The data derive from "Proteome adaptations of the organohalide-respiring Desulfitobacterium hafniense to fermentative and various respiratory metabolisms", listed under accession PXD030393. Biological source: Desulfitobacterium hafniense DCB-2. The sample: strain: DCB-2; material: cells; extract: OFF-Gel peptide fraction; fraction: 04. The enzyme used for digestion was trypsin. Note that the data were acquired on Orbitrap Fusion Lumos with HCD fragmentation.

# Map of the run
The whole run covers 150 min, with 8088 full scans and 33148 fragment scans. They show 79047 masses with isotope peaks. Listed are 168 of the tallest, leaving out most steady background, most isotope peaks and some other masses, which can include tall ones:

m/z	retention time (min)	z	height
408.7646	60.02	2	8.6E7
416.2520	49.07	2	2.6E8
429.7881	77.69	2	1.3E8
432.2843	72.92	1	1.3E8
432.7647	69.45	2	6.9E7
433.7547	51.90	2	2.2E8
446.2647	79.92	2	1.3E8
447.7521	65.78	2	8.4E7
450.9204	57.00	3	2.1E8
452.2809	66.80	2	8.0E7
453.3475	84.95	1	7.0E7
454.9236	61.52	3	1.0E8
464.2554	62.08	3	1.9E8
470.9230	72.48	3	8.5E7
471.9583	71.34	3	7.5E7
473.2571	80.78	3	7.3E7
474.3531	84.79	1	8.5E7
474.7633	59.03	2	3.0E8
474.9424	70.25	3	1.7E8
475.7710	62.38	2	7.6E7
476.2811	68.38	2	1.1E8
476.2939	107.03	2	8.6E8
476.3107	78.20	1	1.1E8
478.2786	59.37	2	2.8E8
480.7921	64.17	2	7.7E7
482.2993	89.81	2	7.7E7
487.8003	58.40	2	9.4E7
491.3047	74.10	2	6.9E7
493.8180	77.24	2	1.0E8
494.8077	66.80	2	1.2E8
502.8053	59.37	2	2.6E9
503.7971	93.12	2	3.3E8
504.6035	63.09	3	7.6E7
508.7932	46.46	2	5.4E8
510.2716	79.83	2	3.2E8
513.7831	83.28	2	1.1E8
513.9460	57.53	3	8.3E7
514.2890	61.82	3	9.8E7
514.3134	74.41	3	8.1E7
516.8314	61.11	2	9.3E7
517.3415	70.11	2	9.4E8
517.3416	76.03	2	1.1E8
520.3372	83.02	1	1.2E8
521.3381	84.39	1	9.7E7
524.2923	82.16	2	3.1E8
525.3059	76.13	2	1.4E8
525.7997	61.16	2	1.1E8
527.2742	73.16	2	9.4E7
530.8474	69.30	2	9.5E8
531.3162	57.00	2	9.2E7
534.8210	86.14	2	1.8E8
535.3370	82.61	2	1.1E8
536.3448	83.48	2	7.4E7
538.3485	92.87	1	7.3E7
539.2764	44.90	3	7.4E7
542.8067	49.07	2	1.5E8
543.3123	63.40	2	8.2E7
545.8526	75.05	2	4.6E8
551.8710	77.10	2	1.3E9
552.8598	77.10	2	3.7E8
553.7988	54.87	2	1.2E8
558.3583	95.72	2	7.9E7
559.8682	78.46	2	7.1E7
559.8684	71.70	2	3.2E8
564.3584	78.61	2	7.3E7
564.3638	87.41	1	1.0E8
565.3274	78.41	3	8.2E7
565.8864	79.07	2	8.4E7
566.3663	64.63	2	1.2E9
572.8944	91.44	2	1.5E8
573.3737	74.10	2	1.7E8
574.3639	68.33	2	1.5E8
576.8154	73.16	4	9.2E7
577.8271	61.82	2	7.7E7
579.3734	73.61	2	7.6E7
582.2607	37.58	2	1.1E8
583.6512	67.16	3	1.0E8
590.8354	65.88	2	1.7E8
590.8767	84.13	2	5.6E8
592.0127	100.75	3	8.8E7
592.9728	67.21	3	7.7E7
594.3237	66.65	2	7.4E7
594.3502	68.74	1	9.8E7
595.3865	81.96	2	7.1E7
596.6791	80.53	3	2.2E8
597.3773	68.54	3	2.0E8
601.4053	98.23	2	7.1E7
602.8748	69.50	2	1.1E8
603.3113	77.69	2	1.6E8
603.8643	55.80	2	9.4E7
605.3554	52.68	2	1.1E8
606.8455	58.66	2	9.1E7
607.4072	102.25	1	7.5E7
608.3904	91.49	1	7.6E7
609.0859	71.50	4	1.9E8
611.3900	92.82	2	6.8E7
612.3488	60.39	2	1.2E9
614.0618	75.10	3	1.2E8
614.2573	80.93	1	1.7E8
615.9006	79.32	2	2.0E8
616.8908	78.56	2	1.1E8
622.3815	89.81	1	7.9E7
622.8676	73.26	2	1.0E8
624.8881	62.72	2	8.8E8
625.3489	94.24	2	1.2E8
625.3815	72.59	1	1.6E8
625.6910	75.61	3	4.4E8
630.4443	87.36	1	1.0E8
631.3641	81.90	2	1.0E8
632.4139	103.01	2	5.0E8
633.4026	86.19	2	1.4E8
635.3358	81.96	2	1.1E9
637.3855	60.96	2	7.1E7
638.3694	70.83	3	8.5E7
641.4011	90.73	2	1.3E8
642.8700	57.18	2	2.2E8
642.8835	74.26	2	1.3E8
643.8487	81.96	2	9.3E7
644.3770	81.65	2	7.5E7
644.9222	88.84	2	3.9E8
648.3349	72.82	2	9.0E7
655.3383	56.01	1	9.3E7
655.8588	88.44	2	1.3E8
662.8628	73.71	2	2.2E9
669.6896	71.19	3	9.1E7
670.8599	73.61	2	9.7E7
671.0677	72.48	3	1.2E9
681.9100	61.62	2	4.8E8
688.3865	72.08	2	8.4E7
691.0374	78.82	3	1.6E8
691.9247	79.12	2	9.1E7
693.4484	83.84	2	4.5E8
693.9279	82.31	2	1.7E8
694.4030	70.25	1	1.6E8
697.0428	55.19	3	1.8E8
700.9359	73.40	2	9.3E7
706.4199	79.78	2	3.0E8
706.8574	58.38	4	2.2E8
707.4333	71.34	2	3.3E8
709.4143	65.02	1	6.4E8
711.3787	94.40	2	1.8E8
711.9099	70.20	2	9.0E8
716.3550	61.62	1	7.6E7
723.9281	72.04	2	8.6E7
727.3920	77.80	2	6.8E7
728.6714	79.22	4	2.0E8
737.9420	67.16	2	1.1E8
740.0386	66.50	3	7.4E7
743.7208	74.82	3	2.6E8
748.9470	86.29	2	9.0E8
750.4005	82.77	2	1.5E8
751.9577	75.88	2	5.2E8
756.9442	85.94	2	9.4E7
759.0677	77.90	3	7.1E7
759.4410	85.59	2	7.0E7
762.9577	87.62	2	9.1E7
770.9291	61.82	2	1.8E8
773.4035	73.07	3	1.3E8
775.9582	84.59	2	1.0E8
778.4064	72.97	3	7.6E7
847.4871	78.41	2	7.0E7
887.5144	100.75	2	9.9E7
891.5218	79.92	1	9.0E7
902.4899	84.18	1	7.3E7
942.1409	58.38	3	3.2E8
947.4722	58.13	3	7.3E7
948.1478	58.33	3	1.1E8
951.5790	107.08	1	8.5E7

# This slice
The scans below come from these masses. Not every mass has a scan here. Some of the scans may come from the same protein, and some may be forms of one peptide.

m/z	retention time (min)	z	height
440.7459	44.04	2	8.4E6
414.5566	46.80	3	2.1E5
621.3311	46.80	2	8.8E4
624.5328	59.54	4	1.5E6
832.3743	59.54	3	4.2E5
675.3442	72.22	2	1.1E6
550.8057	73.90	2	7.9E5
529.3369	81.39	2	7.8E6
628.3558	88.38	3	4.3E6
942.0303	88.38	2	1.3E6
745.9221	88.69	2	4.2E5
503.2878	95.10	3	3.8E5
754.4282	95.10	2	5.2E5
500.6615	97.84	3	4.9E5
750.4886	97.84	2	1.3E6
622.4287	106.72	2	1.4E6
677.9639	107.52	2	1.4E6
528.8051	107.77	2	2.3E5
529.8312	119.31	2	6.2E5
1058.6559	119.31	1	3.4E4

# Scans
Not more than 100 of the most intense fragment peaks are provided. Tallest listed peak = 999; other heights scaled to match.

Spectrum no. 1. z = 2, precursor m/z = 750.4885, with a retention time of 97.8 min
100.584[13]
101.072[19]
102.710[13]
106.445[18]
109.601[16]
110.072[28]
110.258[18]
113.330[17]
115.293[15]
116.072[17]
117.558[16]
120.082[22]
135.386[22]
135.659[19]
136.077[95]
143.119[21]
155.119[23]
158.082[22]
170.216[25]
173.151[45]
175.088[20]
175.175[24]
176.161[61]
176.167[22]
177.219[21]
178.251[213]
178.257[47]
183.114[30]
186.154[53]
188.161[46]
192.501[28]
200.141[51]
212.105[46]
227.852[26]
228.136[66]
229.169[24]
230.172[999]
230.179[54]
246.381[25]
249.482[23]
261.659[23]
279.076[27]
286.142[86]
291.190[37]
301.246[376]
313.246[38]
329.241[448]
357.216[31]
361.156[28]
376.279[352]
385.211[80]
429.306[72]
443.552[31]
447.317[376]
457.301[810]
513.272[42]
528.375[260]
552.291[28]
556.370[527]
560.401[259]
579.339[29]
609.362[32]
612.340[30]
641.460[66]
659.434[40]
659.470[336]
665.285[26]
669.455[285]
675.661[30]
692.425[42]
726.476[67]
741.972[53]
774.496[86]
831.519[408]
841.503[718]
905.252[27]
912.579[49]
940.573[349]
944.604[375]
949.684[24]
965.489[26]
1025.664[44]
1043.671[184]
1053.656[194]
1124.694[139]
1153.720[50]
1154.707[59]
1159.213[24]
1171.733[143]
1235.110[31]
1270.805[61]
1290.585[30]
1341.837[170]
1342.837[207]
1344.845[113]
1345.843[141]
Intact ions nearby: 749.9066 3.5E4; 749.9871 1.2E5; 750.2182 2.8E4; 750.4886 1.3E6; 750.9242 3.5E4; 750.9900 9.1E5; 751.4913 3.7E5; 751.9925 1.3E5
Candidate peptides:
#1 [TMT6plex]-VQVIGDVIAK[TMT6plex] (confidence 99%)
Fragment ions: 376.279 (y1), 447.317 (y2), 560.401 (y3), 659.470 (y4), 774.496 (y5), 831.519 (y6), 944.604 (y7), 1043.671 (y8), 1171.733 (y9), 329.241 (b1), 457.301 (b2), 556.370 (b3), 669.455 (b4), 726.476 (b5), 841.503 (b6), 940.573 (b7), 1053.656 (b8), 1124.694 (b9), 641.460 (y4-H2O), 1025.664 (y8-H2O), 1153.720 (y9-H2O), 1154.707 (y9-NH3), 301.246 (a1), 429.306 (a2), 528.375 (a3), 912.579 (a7), 741.972 (precursor-NH3++), 200.141 (internal QV-CO), 228.136 (internal QV), 286.142 (internal IGD), 385.211 (internal VIGD), 101.072 (imm(Q)), 230.172 (intact tag)

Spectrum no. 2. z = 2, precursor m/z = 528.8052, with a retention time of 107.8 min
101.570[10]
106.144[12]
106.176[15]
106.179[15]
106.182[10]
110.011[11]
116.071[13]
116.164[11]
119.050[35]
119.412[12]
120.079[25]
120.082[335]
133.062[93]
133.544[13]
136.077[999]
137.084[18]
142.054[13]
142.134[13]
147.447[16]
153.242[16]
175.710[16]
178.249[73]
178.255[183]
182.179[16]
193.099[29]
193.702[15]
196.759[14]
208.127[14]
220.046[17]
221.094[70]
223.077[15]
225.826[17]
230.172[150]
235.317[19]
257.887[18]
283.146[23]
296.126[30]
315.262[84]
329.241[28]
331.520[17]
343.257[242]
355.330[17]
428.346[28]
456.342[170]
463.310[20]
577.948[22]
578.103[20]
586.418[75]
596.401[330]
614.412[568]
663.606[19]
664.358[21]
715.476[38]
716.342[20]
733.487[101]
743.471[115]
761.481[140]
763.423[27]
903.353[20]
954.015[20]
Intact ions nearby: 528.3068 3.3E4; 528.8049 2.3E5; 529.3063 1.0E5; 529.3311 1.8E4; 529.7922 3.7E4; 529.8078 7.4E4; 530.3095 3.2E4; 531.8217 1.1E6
Candidate peptides:
#1 [TMT6plex]-IIASFYGG (confidence 55%)
Fragment ions: 133.062 (y2), 296.126 (y3), 343.257 (b1), 456.342 (b2), 614.412 (b4), 761.481 (b5), 596.401 (b4-H2O), 743.471 (b5-H2O), 315.262 (a1), 428.346 (a2), 586.418 (a4), 733.487 (a5), 193.099 (internal YG-CO), 221.094 (internal YG), 120.082 (imm(F)), 136.077 (imm(Y)), 230.172 (intact tag)

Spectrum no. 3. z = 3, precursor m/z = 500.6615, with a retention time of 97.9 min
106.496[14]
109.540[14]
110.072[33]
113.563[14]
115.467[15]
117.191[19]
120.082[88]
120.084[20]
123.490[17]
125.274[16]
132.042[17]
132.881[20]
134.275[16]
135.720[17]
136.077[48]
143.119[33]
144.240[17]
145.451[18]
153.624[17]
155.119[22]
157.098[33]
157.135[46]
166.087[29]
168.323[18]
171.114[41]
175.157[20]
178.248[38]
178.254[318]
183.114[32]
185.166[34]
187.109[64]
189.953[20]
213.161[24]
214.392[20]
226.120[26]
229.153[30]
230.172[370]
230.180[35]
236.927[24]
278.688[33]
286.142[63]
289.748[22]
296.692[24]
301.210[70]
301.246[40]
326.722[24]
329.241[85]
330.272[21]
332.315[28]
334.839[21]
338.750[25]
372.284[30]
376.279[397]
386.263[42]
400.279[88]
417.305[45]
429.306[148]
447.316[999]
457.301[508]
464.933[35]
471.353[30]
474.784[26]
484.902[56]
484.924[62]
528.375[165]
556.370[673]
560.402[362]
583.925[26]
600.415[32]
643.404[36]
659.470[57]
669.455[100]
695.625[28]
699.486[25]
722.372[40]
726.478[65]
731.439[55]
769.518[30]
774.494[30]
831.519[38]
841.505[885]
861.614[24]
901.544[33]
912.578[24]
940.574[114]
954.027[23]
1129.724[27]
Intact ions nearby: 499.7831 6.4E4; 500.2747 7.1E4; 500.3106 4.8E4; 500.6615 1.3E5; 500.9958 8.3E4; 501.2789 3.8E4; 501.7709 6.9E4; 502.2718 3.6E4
Same neutral mass as scan 1, at another charge and at about the same time. Shared peaks include scan 1's b6, b7, y1, y2, y3, y4, y5 and y6.
Candidate peptides:
#1 [TMT6plex]-VQVIGDVIAK[TMT6plex] (confidence 99%)
Fragment ions: 376.279 (y1), 447.316 (y2), 560.402 (y3), 659.470 (y4), 774.494 (y5), 831.519 (y6), 329.241 (b1), 457.301 (b2), 556.370 (b3), 669.455 (b4), 726.478 (b5), 841.505 (b6), 940.574 (b7), 301.246 (a1), 429.306 (a2), 528.375 (a3), 912.578 (a7), 143.119 (internal IG-CO), 171.114 (internal IG), 185.166 (internal VI-CO), 213.161 (internal VI), 286.142 (internal IGD), 230.172 (intact tag)

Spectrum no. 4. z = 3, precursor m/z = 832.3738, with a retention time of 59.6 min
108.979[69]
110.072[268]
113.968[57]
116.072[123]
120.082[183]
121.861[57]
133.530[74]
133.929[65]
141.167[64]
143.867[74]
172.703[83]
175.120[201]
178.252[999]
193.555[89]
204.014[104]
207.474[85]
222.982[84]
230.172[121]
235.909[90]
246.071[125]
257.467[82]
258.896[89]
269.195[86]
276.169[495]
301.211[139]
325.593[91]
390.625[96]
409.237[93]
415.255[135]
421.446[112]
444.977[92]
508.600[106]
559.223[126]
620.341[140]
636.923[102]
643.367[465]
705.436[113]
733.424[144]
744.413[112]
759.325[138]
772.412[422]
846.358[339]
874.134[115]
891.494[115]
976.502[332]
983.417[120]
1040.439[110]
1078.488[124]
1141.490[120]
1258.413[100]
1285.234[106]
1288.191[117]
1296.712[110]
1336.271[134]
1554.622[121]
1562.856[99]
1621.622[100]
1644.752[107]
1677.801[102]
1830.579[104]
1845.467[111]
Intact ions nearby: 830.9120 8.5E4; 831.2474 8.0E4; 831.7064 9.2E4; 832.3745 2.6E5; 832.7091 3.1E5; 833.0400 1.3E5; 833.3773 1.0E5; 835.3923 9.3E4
Candidate peptides:
#1 [TMT6plex]-ANLDEFGM[Oxidation]GSSTGHSAC[Carbamidomethyl]HDTR (confidence 99%)
Fragment ions: 175.120 (y1), 276.169 (y2), 759.325 (y6), 846.358 (y7), 983.417 (y8), 1040.439 (y9), 1141.490 (y10), 301.211 (b1), 415.255 (b2), 643.367 (b4), 772.412 (b5), 976.502 (b7), 744.413 (a5), 110.072 (imm(H)), 120.082 (imm(F)), 230.172 (intact tag)

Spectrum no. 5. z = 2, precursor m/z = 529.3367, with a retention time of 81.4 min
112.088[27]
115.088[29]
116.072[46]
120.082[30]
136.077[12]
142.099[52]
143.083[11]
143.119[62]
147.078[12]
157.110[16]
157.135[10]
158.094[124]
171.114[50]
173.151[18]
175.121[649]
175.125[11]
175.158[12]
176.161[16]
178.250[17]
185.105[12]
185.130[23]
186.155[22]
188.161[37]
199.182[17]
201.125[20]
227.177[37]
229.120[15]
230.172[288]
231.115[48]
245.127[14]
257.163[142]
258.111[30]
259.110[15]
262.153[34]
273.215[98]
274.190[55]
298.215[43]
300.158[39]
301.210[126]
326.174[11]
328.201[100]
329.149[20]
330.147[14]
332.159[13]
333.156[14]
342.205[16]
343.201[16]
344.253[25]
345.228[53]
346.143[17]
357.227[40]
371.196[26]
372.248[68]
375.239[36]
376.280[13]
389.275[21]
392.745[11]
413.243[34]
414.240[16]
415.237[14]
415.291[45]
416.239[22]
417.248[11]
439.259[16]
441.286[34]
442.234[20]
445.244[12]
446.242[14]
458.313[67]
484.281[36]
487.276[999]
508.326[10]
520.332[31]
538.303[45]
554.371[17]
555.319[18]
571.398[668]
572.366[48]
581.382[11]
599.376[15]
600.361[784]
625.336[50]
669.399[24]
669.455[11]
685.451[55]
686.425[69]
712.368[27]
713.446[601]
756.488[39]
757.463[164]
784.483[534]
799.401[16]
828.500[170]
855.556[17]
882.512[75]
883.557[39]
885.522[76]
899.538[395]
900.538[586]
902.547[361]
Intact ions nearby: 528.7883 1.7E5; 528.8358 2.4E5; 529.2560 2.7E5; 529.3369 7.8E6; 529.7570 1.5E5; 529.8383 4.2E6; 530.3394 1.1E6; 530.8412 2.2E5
Candidate peptides:
#1 [TMT6plex]-AADILAVR (confidence 99%)
Fragment ions: 175.121 (y1), 274.190 (y2), 345.228 (y3), 458.313 (y4), 571.398 (y5), 686.425 (y6), 757.463 (y7), 301.210 (b1), 372.248 (b2), 487.276 (b3), 600.361 (b4), 713.446 (b5), 784.483 (b6), 883.557 (b7), 157.110 (y1-H2O), 158.094 (y1-NH3), 257.163 (y2-NH3), 328.201 (y3-NH3), 441.286 (y4-NH3), 554.371 (y5-NH3), 669.399 (y6-NH3), 273.215 (a1), 344.253 (a2), 572.366 (a4), 685.451 (a5), 756.488 (a6), 855.556 (a7), 520.332 (precursor-H2O++), 143.119 (internal AV-CO), 157.135 (internal LA-CO), 171.114 (internal AV), 185.130 (internal LA), 199.182 (internal IL-CO), 201.125 (internal DI-CO), 227.177 (internal IL), 229.120 (internal DI), 298.215 (internal ILA), 300.158 (internal ADI), 342.205 (internal DIL), 413.243 (internal ADIL), 112.088 (imm(R-NH3)), 230.172 (intact tag)

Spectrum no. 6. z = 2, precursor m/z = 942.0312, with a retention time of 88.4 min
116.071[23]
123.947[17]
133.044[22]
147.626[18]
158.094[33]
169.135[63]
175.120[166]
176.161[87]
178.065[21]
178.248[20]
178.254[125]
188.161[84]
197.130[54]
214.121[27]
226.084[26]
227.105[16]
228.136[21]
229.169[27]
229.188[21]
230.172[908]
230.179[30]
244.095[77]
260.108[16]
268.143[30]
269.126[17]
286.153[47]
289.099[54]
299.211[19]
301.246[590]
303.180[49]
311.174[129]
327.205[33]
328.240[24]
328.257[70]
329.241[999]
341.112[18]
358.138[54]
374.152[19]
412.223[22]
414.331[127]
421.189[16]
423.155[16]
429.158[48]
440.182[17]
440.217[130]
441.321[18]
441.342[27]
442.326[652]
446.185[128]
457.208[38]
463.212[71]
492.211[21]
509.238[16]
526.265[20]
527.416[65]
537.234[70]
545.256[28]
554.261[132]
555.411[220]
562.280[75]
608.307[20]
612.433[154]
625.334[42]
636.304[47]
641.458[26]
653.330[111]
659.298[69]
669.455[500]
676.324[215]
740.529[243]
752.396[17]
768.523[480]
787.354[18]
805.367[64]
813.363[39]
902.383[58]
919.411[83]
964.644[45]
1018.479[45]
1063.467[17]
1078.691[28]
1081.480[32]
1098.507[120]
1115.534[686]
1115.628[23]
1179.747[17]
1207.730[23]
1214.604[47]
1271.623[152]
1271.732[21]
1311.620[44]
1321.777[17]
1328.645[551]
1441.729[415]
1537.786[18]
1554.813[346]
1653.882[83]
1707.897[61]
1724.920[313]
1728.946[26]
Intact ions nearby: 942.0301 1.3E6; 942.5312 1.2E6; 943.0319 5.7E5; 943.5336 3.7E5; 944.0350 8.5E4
Candidate peptides:
#1 [TMT6plex]-VIIGGVPVNENVC[Carbamidomethyl]QR (confidence 99%)
Fragment ions: 175.120 (y1), 303.180 (y2), 463.212 (y3), 562.280 (y4), 676.324 (y5), 805.367 (y6), 919.411 (y7), 1018.479 (y8), 1115.534 (y9), 1214.604 (y10), 1271.623 (y11), 1328.645 (y12), 1441.729 (y13), 1554.813 (y14), 329.241 (b1), 442.326 (b2), 555.411 (b3), 612.433 (b4), 669.455 (b5), 768.523 (b6), 964.644 (b8), 1078.691 (b9), 1207.730 (b10), 1321.777 (b11), 158.094 (y1-NH3), 286.153 (y2-NH3), 446.185 (y3-NH3), 545.256 (y4-NH3), 659.298 (y5-NH3), 787.354 (y6-H2O), 902.383 (y7-NH3), 1098.507 (y9-NH3), 1311.620 (y12-NH3), 1537.786 (y14-NH3), 301.246 (a1), 414.331 (a2), 527.416 (a3), 641.458 (a5), 740.529 (a6), 169.135 (internal VP-CO), 197.130 (internal VP), 214.121 (internal VN), 226.084 (internal NE-H2O), 228.136 (internal IGG), 244.095 (internal NE), 260.108 (internal VC[Carbamidomethyl]), 289.099 (internal C[Carbamidomethyl]Q), 311.174 (internal PVN), 327.205 (internal IGGV), 358.138 (internal NEN), 374.152 (internal NVC[Carbamidomethyl]), 440.217 (internal PVNE), 457.208 (internal VNEN), 554.261 (internal PVNEN), 653.330 (internal PVNENV), 133.044 (imm(C(cam))), 230.172 (intact tag)

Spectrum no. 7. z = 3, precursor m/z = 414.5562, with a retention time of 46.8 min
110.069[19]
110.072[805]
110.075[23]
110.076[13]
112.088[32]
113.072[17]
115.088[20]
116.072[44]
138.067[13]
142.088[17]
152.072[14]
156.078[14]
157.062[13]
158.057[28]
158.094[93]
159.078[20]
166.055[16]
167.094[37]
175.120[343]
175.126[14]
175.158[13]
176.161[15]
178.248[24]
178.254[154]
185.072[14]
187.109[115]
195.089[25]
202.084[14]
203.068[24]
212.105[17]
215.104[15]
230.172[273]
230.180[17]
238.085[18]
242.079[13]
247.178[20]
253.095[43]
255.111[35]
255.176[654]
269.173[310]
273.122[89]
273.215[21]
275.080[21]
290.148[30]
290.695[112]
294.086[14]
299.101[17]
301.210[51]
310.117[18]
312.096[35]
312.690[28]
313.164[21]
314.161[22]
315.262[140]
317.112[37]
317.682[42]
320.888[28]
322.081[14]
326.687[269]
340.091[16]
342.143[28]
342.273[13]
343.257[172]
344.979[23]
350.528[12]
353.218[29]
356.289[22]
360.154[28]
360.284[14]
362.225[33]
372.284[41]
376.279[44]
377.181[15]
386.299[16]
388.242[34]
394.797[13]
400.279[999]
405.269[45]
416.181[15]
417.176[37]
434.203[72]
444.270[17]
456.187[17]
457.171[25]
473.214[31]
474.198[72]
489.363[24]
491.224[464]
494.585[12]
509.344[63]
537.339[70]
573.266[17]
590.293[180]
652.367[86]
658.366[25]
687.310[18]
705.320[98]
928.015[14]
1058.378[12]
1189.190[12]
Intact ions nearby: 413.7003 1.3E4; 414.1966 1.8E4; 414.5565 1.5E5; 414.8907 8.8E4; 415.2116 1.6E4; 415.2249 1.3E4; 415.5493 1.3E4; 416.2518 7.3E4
Candidate peptides:
#1 [TMT6plex]-IGHDVGGSDR (confidence 99%)
Fragment ions: 175.120 (y1), 290.148 (y2), 377.181 (y3), 434.203 (y4), 491.224 (y5), 590.293 (y6), 705.320 (y7), 343.257 (b1), 400.279 (b2), 537.339 (b3), 269.173 (b3++), 652.367 (b4), 326.687 (b4++), 158.094 (y1-NH3), 273.122 (y2-NH3), 360.154 (y3-NH3), 417.176 (y4-NH3), 473.214 (y5-H2O), 474.198 (y5-NH3), 573.266 (y6-NH3), 687.310 (y7-H2O), 317.682 (b4-H2O++), 315.262 (a1), 372.284 (a2), 509.344 (a3), 167.094 (internal GH-CO), 187.109 (internal DV-CO), 195.089 (internal GH), 202.084 (internal GGS), 203.068 (internal SD), 215.104 (internal DV), 253.095 (internal HD), 310.117 (internal GHD), 317.112 (internal GGSD), 110.072 (imm(H)), 112.088 (imm(R-NH3)), 230.172 (intact tag)

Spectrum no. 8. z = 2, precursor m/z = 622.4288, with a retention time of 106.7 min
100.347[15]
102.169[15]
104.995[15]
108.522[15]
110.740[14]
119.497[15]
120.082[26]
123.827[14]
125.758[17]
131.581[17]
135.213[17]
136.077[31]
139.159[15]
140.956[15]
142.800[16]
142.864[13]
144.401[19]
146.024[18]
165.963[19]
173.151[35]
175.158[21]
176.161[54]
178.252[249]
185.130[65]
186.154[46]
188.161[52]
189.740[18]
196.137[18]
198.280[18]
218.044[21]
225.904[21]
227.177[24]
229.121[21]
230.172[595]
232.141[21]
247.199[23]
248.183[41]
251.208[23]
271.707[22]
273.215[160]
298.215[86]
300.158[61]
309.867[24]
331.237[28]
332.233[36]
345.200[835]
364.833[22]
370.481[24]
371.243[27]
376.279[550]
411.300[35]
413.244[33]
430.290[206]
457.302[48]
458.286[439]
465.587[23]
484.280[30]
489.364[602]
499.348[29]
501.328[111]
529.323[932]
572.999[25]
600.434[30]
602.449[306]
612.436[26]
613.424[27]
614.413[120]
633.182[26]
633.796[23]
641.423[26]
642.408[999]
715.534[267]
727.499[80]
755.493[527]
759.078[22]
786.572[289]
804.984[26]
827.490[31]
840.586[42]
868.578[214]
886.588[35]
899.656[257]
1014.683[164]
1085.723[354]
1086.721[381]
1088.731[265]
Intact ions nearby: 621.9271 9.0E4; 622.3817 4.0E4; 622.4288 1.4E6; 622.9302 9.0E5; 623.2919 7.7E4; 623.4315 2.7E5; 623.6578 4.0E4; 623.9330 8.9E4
Candidate peptides:
#1 [TMT6plex]-DLALILK[TMT6plex] (confidence 99%)
Fragment ions: 376.279 (y1), 489.364 (y2), 602.449 (y3), 715.534 (y4), 786.572 (y5), 899.656 (y6), 345.200 (b1), 458.286 (b2), 529.323 (b3), 642.408 (b4), 755.493 (b5), 868.578 (b6), 430.290 (a2), 501.328 (a3), 614.413 (a4), 727.499 (a5), 840.586 (a6), 613.424 (precursor-H2O++), 185.130 (internal LA), 227.177 (internal LI), 298.215 (internal LAL), 411.300 (internal LALI), 230.172 (intact tag)

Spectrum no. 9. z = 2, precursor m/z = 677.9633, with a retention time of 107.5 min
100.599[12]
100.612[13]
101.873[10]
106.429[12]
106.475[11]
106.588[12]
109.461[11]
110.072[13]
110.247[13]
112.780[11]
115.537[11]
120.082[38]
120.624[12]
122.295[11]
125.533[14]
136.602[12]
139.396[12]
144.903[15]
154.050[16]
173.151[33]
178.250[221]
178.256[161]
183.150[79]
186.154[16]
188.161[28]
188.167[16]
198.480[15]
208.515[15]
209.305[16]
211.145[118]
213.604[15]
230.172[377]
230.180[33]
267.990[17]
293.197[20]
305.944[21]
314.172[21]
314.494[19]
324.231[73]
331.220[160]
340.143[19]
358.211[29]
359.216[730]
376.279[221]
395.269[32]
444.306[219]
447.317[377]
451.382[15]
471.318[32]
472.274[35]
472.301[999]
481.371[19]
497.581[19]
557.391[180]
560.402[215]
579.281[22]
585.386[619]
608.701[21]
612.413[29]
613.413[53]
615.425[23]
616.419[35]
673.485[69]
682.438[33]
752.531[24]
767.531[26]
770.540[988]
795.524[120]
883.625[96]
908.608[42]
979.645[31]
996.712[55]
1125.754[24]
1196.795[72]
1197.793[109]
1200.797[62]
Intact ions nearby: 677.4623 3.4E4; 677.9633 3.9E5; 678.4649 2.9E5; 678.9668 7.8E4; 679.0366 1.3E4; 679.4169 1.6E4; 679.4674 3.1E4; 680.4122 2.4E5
Candidate peptides:
#1 [TMT6plex]-ELIPLIAK[TMT6plex] (confidence 99%)
Fragment ions: 376.279 (y1), 447.317 (y2), 560.402 (y3), 673.485 (y4), 770.540 (y5), 883.625 (y6), 996.712 (y7), 359.216 (b1), 472.301 (b2), 585.386 (b3), 682.438 (b4), 795.524 (b5), 908.608 (b6), 979.645 (b7), 331.220 (a1), 444.306 (a2), 557.391 (a3), 767.531 (a5), 183.150 (internal IP-CO), 211.145 (internal IP), 324.231 (internal LIP), 395.269 (internal PLIA), 230.172 (intact tag)

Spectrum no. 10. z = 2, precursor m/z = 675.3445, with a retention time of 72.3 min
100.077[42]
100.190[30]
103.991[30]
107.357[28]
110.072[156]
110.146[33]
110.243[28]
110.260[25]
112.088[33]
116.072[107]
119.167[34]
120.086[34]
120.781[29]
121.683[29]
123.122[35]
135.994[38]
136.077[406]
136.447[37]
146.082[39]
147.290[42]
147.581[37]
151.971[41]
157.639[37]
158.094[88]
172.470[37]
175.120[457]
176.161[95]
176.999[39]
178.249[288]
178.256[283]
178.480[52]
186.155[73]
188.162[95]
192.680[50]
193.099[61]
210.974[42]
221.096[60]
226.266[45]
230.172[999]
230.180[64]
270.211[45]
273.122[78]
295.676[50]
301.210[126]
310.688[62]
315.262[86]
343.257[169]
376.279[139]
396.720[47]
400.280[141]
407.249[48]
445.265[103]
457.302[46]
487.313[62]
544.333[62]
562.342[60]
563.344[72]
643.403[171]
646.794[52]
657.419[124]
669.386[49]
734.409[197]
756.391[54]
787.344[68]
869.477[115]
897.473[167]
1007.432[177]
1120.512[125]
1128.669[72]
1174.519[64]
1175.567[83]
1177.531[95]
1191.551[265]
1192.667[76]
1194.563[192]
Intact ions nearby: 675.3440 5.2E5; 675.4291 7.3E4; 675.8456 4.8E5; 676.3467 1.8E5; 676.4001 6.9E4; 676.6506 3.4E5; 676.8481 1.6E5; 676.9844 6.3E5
Candidate peptides:
#1 [TMT6plex]-LGYGGGYYDR (confidence 99%)
Fragment ions: 175.120 (y1), 787.344 (y7), 1007.432 (y9), 343.257 (b1), 400.280 (b2), 563.344 (b3), 734.409 (b6), 897.473 (b7), 1175.567 (b9), 158.094 (y1-NH3), 273.122 (y2-NH3), 315.262 (a1), 869.477 (a7), 112.088 (imm(R-NH3)), 136.077 (imm(Y)), 230.172 (intact tag)

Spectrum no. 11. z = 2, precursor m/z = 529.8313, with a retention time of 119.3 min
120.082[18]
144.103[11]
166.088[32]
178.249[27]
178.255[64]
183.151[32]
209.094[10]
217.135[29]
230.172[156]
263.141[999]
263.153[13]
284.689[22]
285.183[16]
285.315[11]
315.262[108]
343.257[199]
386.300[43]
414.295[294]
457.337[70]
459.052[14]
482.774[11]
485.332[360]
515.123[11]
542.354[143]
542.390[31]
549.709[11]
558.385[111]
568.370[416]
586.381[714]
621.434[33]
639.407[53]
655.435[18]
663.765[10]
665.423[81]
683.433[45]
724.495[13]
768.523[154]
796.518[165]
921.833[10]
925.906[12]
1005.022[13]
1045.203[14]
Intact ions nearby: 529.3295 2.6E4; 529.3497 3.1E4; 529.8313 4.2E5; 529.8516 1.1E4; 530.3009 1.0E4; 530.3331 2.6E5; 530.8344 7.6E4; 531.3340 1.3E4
Candidate peptides:
#1 [TMT6plex]-LAATPLPF (confidence 99%)
Fragment ions: 166.088 (y1), 263.141 (y2), 343.257 (b1), 414.295 (b2), 485.332 (b3), 586.381 (b4), 683.433 (b5), 796.518 (b6), 568.370 (b4-H2O), 665.423 (b5-H2O), 315.262 (a1), 386.300 (a2), 457.337 (a3), 558.385 (a4), 655.435 (a5), 768.523 (a6), 120.082 (imm(F)), 230.172 (intact tag)

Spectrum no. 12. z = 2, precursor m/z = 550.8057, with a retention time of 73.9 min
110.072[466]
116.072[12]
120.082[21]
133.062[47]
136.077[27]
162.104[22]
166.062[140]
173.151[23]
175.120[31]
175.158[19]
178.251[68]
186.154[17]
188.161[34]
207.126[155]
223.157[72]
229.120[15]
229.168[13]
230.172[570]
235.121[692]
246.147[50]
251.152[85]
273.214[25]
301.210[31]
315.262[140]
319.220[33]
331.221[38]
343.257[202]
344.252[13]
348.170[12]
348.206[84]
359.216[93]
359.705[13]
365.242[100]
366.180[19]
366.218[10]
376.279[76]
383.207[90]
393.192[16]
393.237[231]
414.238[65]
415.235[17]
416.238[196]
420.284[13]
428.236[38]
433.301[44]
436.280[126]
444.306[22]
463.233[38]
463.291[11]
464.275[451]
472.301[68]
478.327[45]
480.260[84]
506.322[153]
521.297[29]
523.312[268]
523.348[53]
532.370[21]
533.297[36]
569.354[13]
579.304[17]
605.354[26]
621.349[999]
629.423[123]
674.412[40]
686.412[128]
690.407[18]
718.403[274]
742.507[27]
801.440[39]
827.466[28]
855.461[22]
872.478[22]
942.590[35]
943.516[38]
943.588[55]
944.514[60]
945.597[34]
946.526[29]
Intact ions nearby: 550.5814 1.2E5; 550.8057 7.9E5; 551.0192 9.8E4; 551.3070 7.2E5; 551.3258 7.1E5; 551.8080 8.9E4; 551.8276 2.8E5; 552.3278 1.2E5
Candidate peptides:
#1 [TMT6plex]-IYDPHIN (confidence 98%)
Fragment ions: 133.062 (y1), 246.147 (y2), 383.207 (y3), 480.260 (y4), 343.257 (b1), 506.322 (b2), 621.349 (b3), 718.403 (b4), 855.461 (b5), 428.236 (b5++), 229.120 (y2-NH3), 366.180 (y3-NH3), 463.233 (y4-NH3), 315.262 (a1), 478.327 (a2), 690.407 (a4), 827.466 (a5), 348.206 (internal PHI), 110.072 (imm(H)), 136.077 (imm(Y)), 230.172 (intact tag)

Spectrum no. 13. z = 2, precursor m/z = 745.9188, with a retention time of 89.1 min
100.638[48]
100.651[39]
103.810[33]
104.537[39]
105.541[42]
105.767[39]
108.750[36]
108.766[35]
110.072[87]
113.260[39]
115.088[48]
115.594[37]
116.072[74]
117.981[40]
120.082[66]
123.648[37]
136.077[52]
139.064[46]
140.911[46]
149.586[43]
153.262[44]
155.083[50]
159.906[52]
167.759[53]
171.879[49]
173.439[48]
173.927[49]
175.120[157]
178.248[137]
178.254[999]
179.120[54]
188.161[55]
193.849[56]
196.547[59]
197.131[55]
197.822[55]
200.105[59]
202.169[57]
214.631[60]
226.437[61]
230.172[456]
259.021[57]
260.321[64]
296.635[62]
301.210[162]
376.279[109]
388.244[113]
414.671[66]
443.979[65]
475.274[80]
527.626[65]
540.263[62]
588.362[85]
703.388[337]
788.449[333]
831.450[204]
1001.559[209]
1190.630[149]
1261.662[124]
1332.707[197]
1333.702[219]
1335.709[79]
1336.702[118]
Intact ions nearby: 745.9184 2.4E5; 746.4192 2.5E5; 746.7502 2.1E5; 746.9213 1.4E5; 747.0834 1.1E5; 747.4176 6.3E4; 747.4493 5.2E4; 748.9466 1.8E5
Candidate peptides:
#1 [TMT6plex]-ASSLDQIGPFAR (confidence 99%)
Fragment ions: 175.120 (y1), 788.449 (y7), 1190.630 (y11), 301.210 (b1), 388.244 (b2), 475.274 (b3), 588.362 (b4), 703.388 (b5), 831.450 (b6), 1001.559 (b8), 120.082 (imm(F)), 230.172 (intact tag)

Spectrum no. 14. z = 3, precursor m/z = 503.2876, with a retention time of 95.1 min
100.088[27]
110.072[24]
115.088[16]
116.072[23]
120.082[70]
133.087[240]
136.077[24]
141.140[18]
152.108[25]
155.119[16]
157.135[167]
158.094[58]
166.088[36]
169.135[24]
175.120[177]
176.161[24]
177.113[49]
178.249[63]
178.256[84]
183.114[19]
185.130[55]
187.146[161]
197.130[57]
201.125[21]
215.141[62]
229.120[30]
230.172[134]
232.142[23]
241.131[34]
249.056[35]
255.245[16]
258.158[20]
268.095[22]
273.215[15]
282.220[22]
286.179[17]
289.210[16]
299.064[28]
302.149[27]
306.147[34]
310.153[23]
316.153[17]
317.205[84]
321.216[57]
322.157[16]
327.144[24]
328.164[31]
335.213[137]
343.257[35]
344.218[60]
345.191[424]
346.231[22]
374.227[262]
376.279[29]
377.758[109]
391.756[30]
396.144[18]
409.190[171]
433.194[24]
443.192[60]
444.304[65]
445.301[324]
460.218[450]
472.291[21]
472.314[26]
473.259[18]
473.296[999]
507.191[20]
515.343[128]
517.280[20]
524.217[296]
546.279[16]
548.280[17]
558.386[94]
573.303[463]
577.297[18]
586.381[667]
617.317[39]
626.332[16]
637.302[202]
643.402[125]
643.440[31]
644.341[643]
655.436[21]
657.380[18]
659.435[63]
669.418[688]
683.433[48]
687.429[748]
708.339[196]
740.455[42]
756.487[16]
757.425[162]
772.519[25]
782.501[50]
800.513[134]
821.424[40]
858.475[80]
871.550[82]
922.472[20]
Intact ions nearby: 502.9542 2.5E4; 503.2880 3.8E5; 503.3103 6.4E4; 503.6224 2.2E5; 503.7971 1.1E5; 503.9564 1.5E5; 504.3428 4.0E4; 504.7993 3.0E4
Candidate peptides:
#1 [TMT6plex]-SGVLTLALDSM[Oxidation]R (confidence 99%)
Fragment ions: 175.120 (y1), 322.157 (y2), 409.190 (y3), 524.217 (y4), 637.302 (y5), 708.339 (y6), 821.424 (y7), 922.472 (y8), 317.205 (b1), 374.227 (b2), 473.296 (b3), 586.381 (b4), 687.429 (b5), 800.513 (b6), 871.550 (b7), 158.094 (y1-NH3), 258.158 (y2-CH4SO), 345.191 (y3-CH4SO), 460.218 (y4-CH4SO), 507.191 (y4-NH3), 573.303 (y5-CH4SO), 310.153 (y5-H2O++), 644.341 (y6-CH4SO), 757.425 (y7-CH4SO), 858.475 (y8-CH4SO), 669.418 (b5-H2O), 782.501 (b6-H2O), 289.210 (a1), 346.231 (a2), 445.301 (a3), 558.386 (a4), 659.435 (a5), 772.519 (a6), 157.135 (internal LA-CO), 185.130 (internal LA), 187.146 (internal LT-CO), 197.130 (internal LT-H2O), 201.125 (internal LD-CO), 215.141 (internal LT), 229.120 (internal LD), 286.179 (internal TLA), 316.153 (internal LDS), 230.172 (intact tag)

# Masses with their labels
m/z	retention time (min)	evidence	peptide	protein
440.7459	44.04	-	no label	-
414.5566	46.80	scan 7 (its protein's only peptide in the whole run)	[TMT6plex]-IGHDVGGSDR	NADH:flavin oxidoreductase/NADH oxidase (B8FZK9) (rests on one peptide)
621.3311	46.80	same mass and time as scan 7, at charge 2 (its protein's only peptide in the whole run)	[TMT6plex]-IGHDVGGSDR	NADH:flavin oxidoreductase/NADH oxidase (B8FZK9) (rests on one peptide)
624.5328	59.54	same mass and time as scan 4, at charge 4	[TMT6plex]-ANLDEFGM[Oxidation]GSSTGHSAC[Carbamidomethyl]HDTR	gatA
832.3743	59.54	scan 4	[TMT6plex]-ANLDEFGM[Oxidation]GSSTGHSAC[Carbamidomethyl]HDTR	gatA
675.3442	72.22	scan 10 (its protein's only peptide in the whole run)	[TMT6plex]-LGYGGGYYDR	5-formyltetrahydrofolate cyclo-ligase (B8G2D3) (rests on one peptide)
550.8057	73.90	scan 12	[TMT6plex]-IYDPHIN	Pyruvate kinase (B8FWG8)
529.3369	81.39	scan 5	[TMT6plex]-AADILAVR	Pyruvate kinase (B8FWG8)
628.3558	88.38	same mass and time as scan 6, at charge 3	[TMT6plex]-VIIGGVPVNENVC[Carbamidomethyl]QR	Cobalamin B12-binding domain protein (B8FVZ8)
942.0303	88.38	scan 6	[TMT6plex]-VIIGGVPVNENVC[Carbamidomethyl]QR	Cobalamin B12-binding domain protein (B8FVZ8)
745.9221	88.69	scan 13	[TMT6plex]-ASSLDQIGPFAR	gatA
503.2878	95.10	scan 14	[TMT6plex]-SGVLTLALDSM[Oxidation]R	Cobalamin B12-binding domain protein (B8FVZ8)
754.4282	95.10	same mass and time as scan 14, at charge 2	[TMT6plex]-SGVLTLALDSM[Oxidation]R	Cobalamin B12-binding domain protein (B8FVZ8)
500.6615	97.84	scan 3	[TMT6plex]-VQVIGDVIAK[TMT6plex]	Pyruvate kinase (B8FWG8)
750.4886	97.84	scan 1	[TMT6plex]-VQVIGDVIAK[TMT6plex]	Pyruvate kinase (B8FWG8)
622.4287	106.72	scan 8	[TMT6plex]-DLALILK[TMT6plex]	gatA
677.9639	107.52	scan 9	[TMT6plex]-ELIPLIAK[TMT6plex]	Pyruvate kinase (B8FWG8)
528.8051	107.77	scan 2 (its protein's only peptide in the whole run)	[TMT6plex]-IIASFYGG (uncertain)	amj, if the peptide is right (rests on one peptide)
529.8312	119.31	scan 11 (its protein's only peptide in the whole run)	[TMT6plex]-LAATPLPF	Phosphohistidine phosphatase, SixA (B8FS06) (rests on one peptide)
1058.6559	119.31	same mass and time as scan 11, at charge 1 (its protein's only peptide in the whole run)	[TMT6plex]-LAATPLPF	Phosphohistidine phosphatase, SixA (B8FS06) (rests on one peptide)

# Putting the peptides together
- Scans 1, 3, 5, 9 and 12: 4 peptides of Pyruvate kinase (Dhaf_2755, B8FWG8). These scans cover residues 196-203, 342-348, 463-472 and 510-517 of its 577 residues.
- Scans 4, 8 and 13: 3 peptides of Glutamyl-tRNA(Gln) amidotransferase subunit A (gatA, B8FXM3). These scans cover residues 122-142, 207-218 and 222-228 of its 491 residues.
- Scans 6 and 14: 2 peptides of Cobalamin B12-binding domain protein (Dhaf_0720, B8FVZ8). These scans cover residues 147-158 and 175-189 of its 211 residues.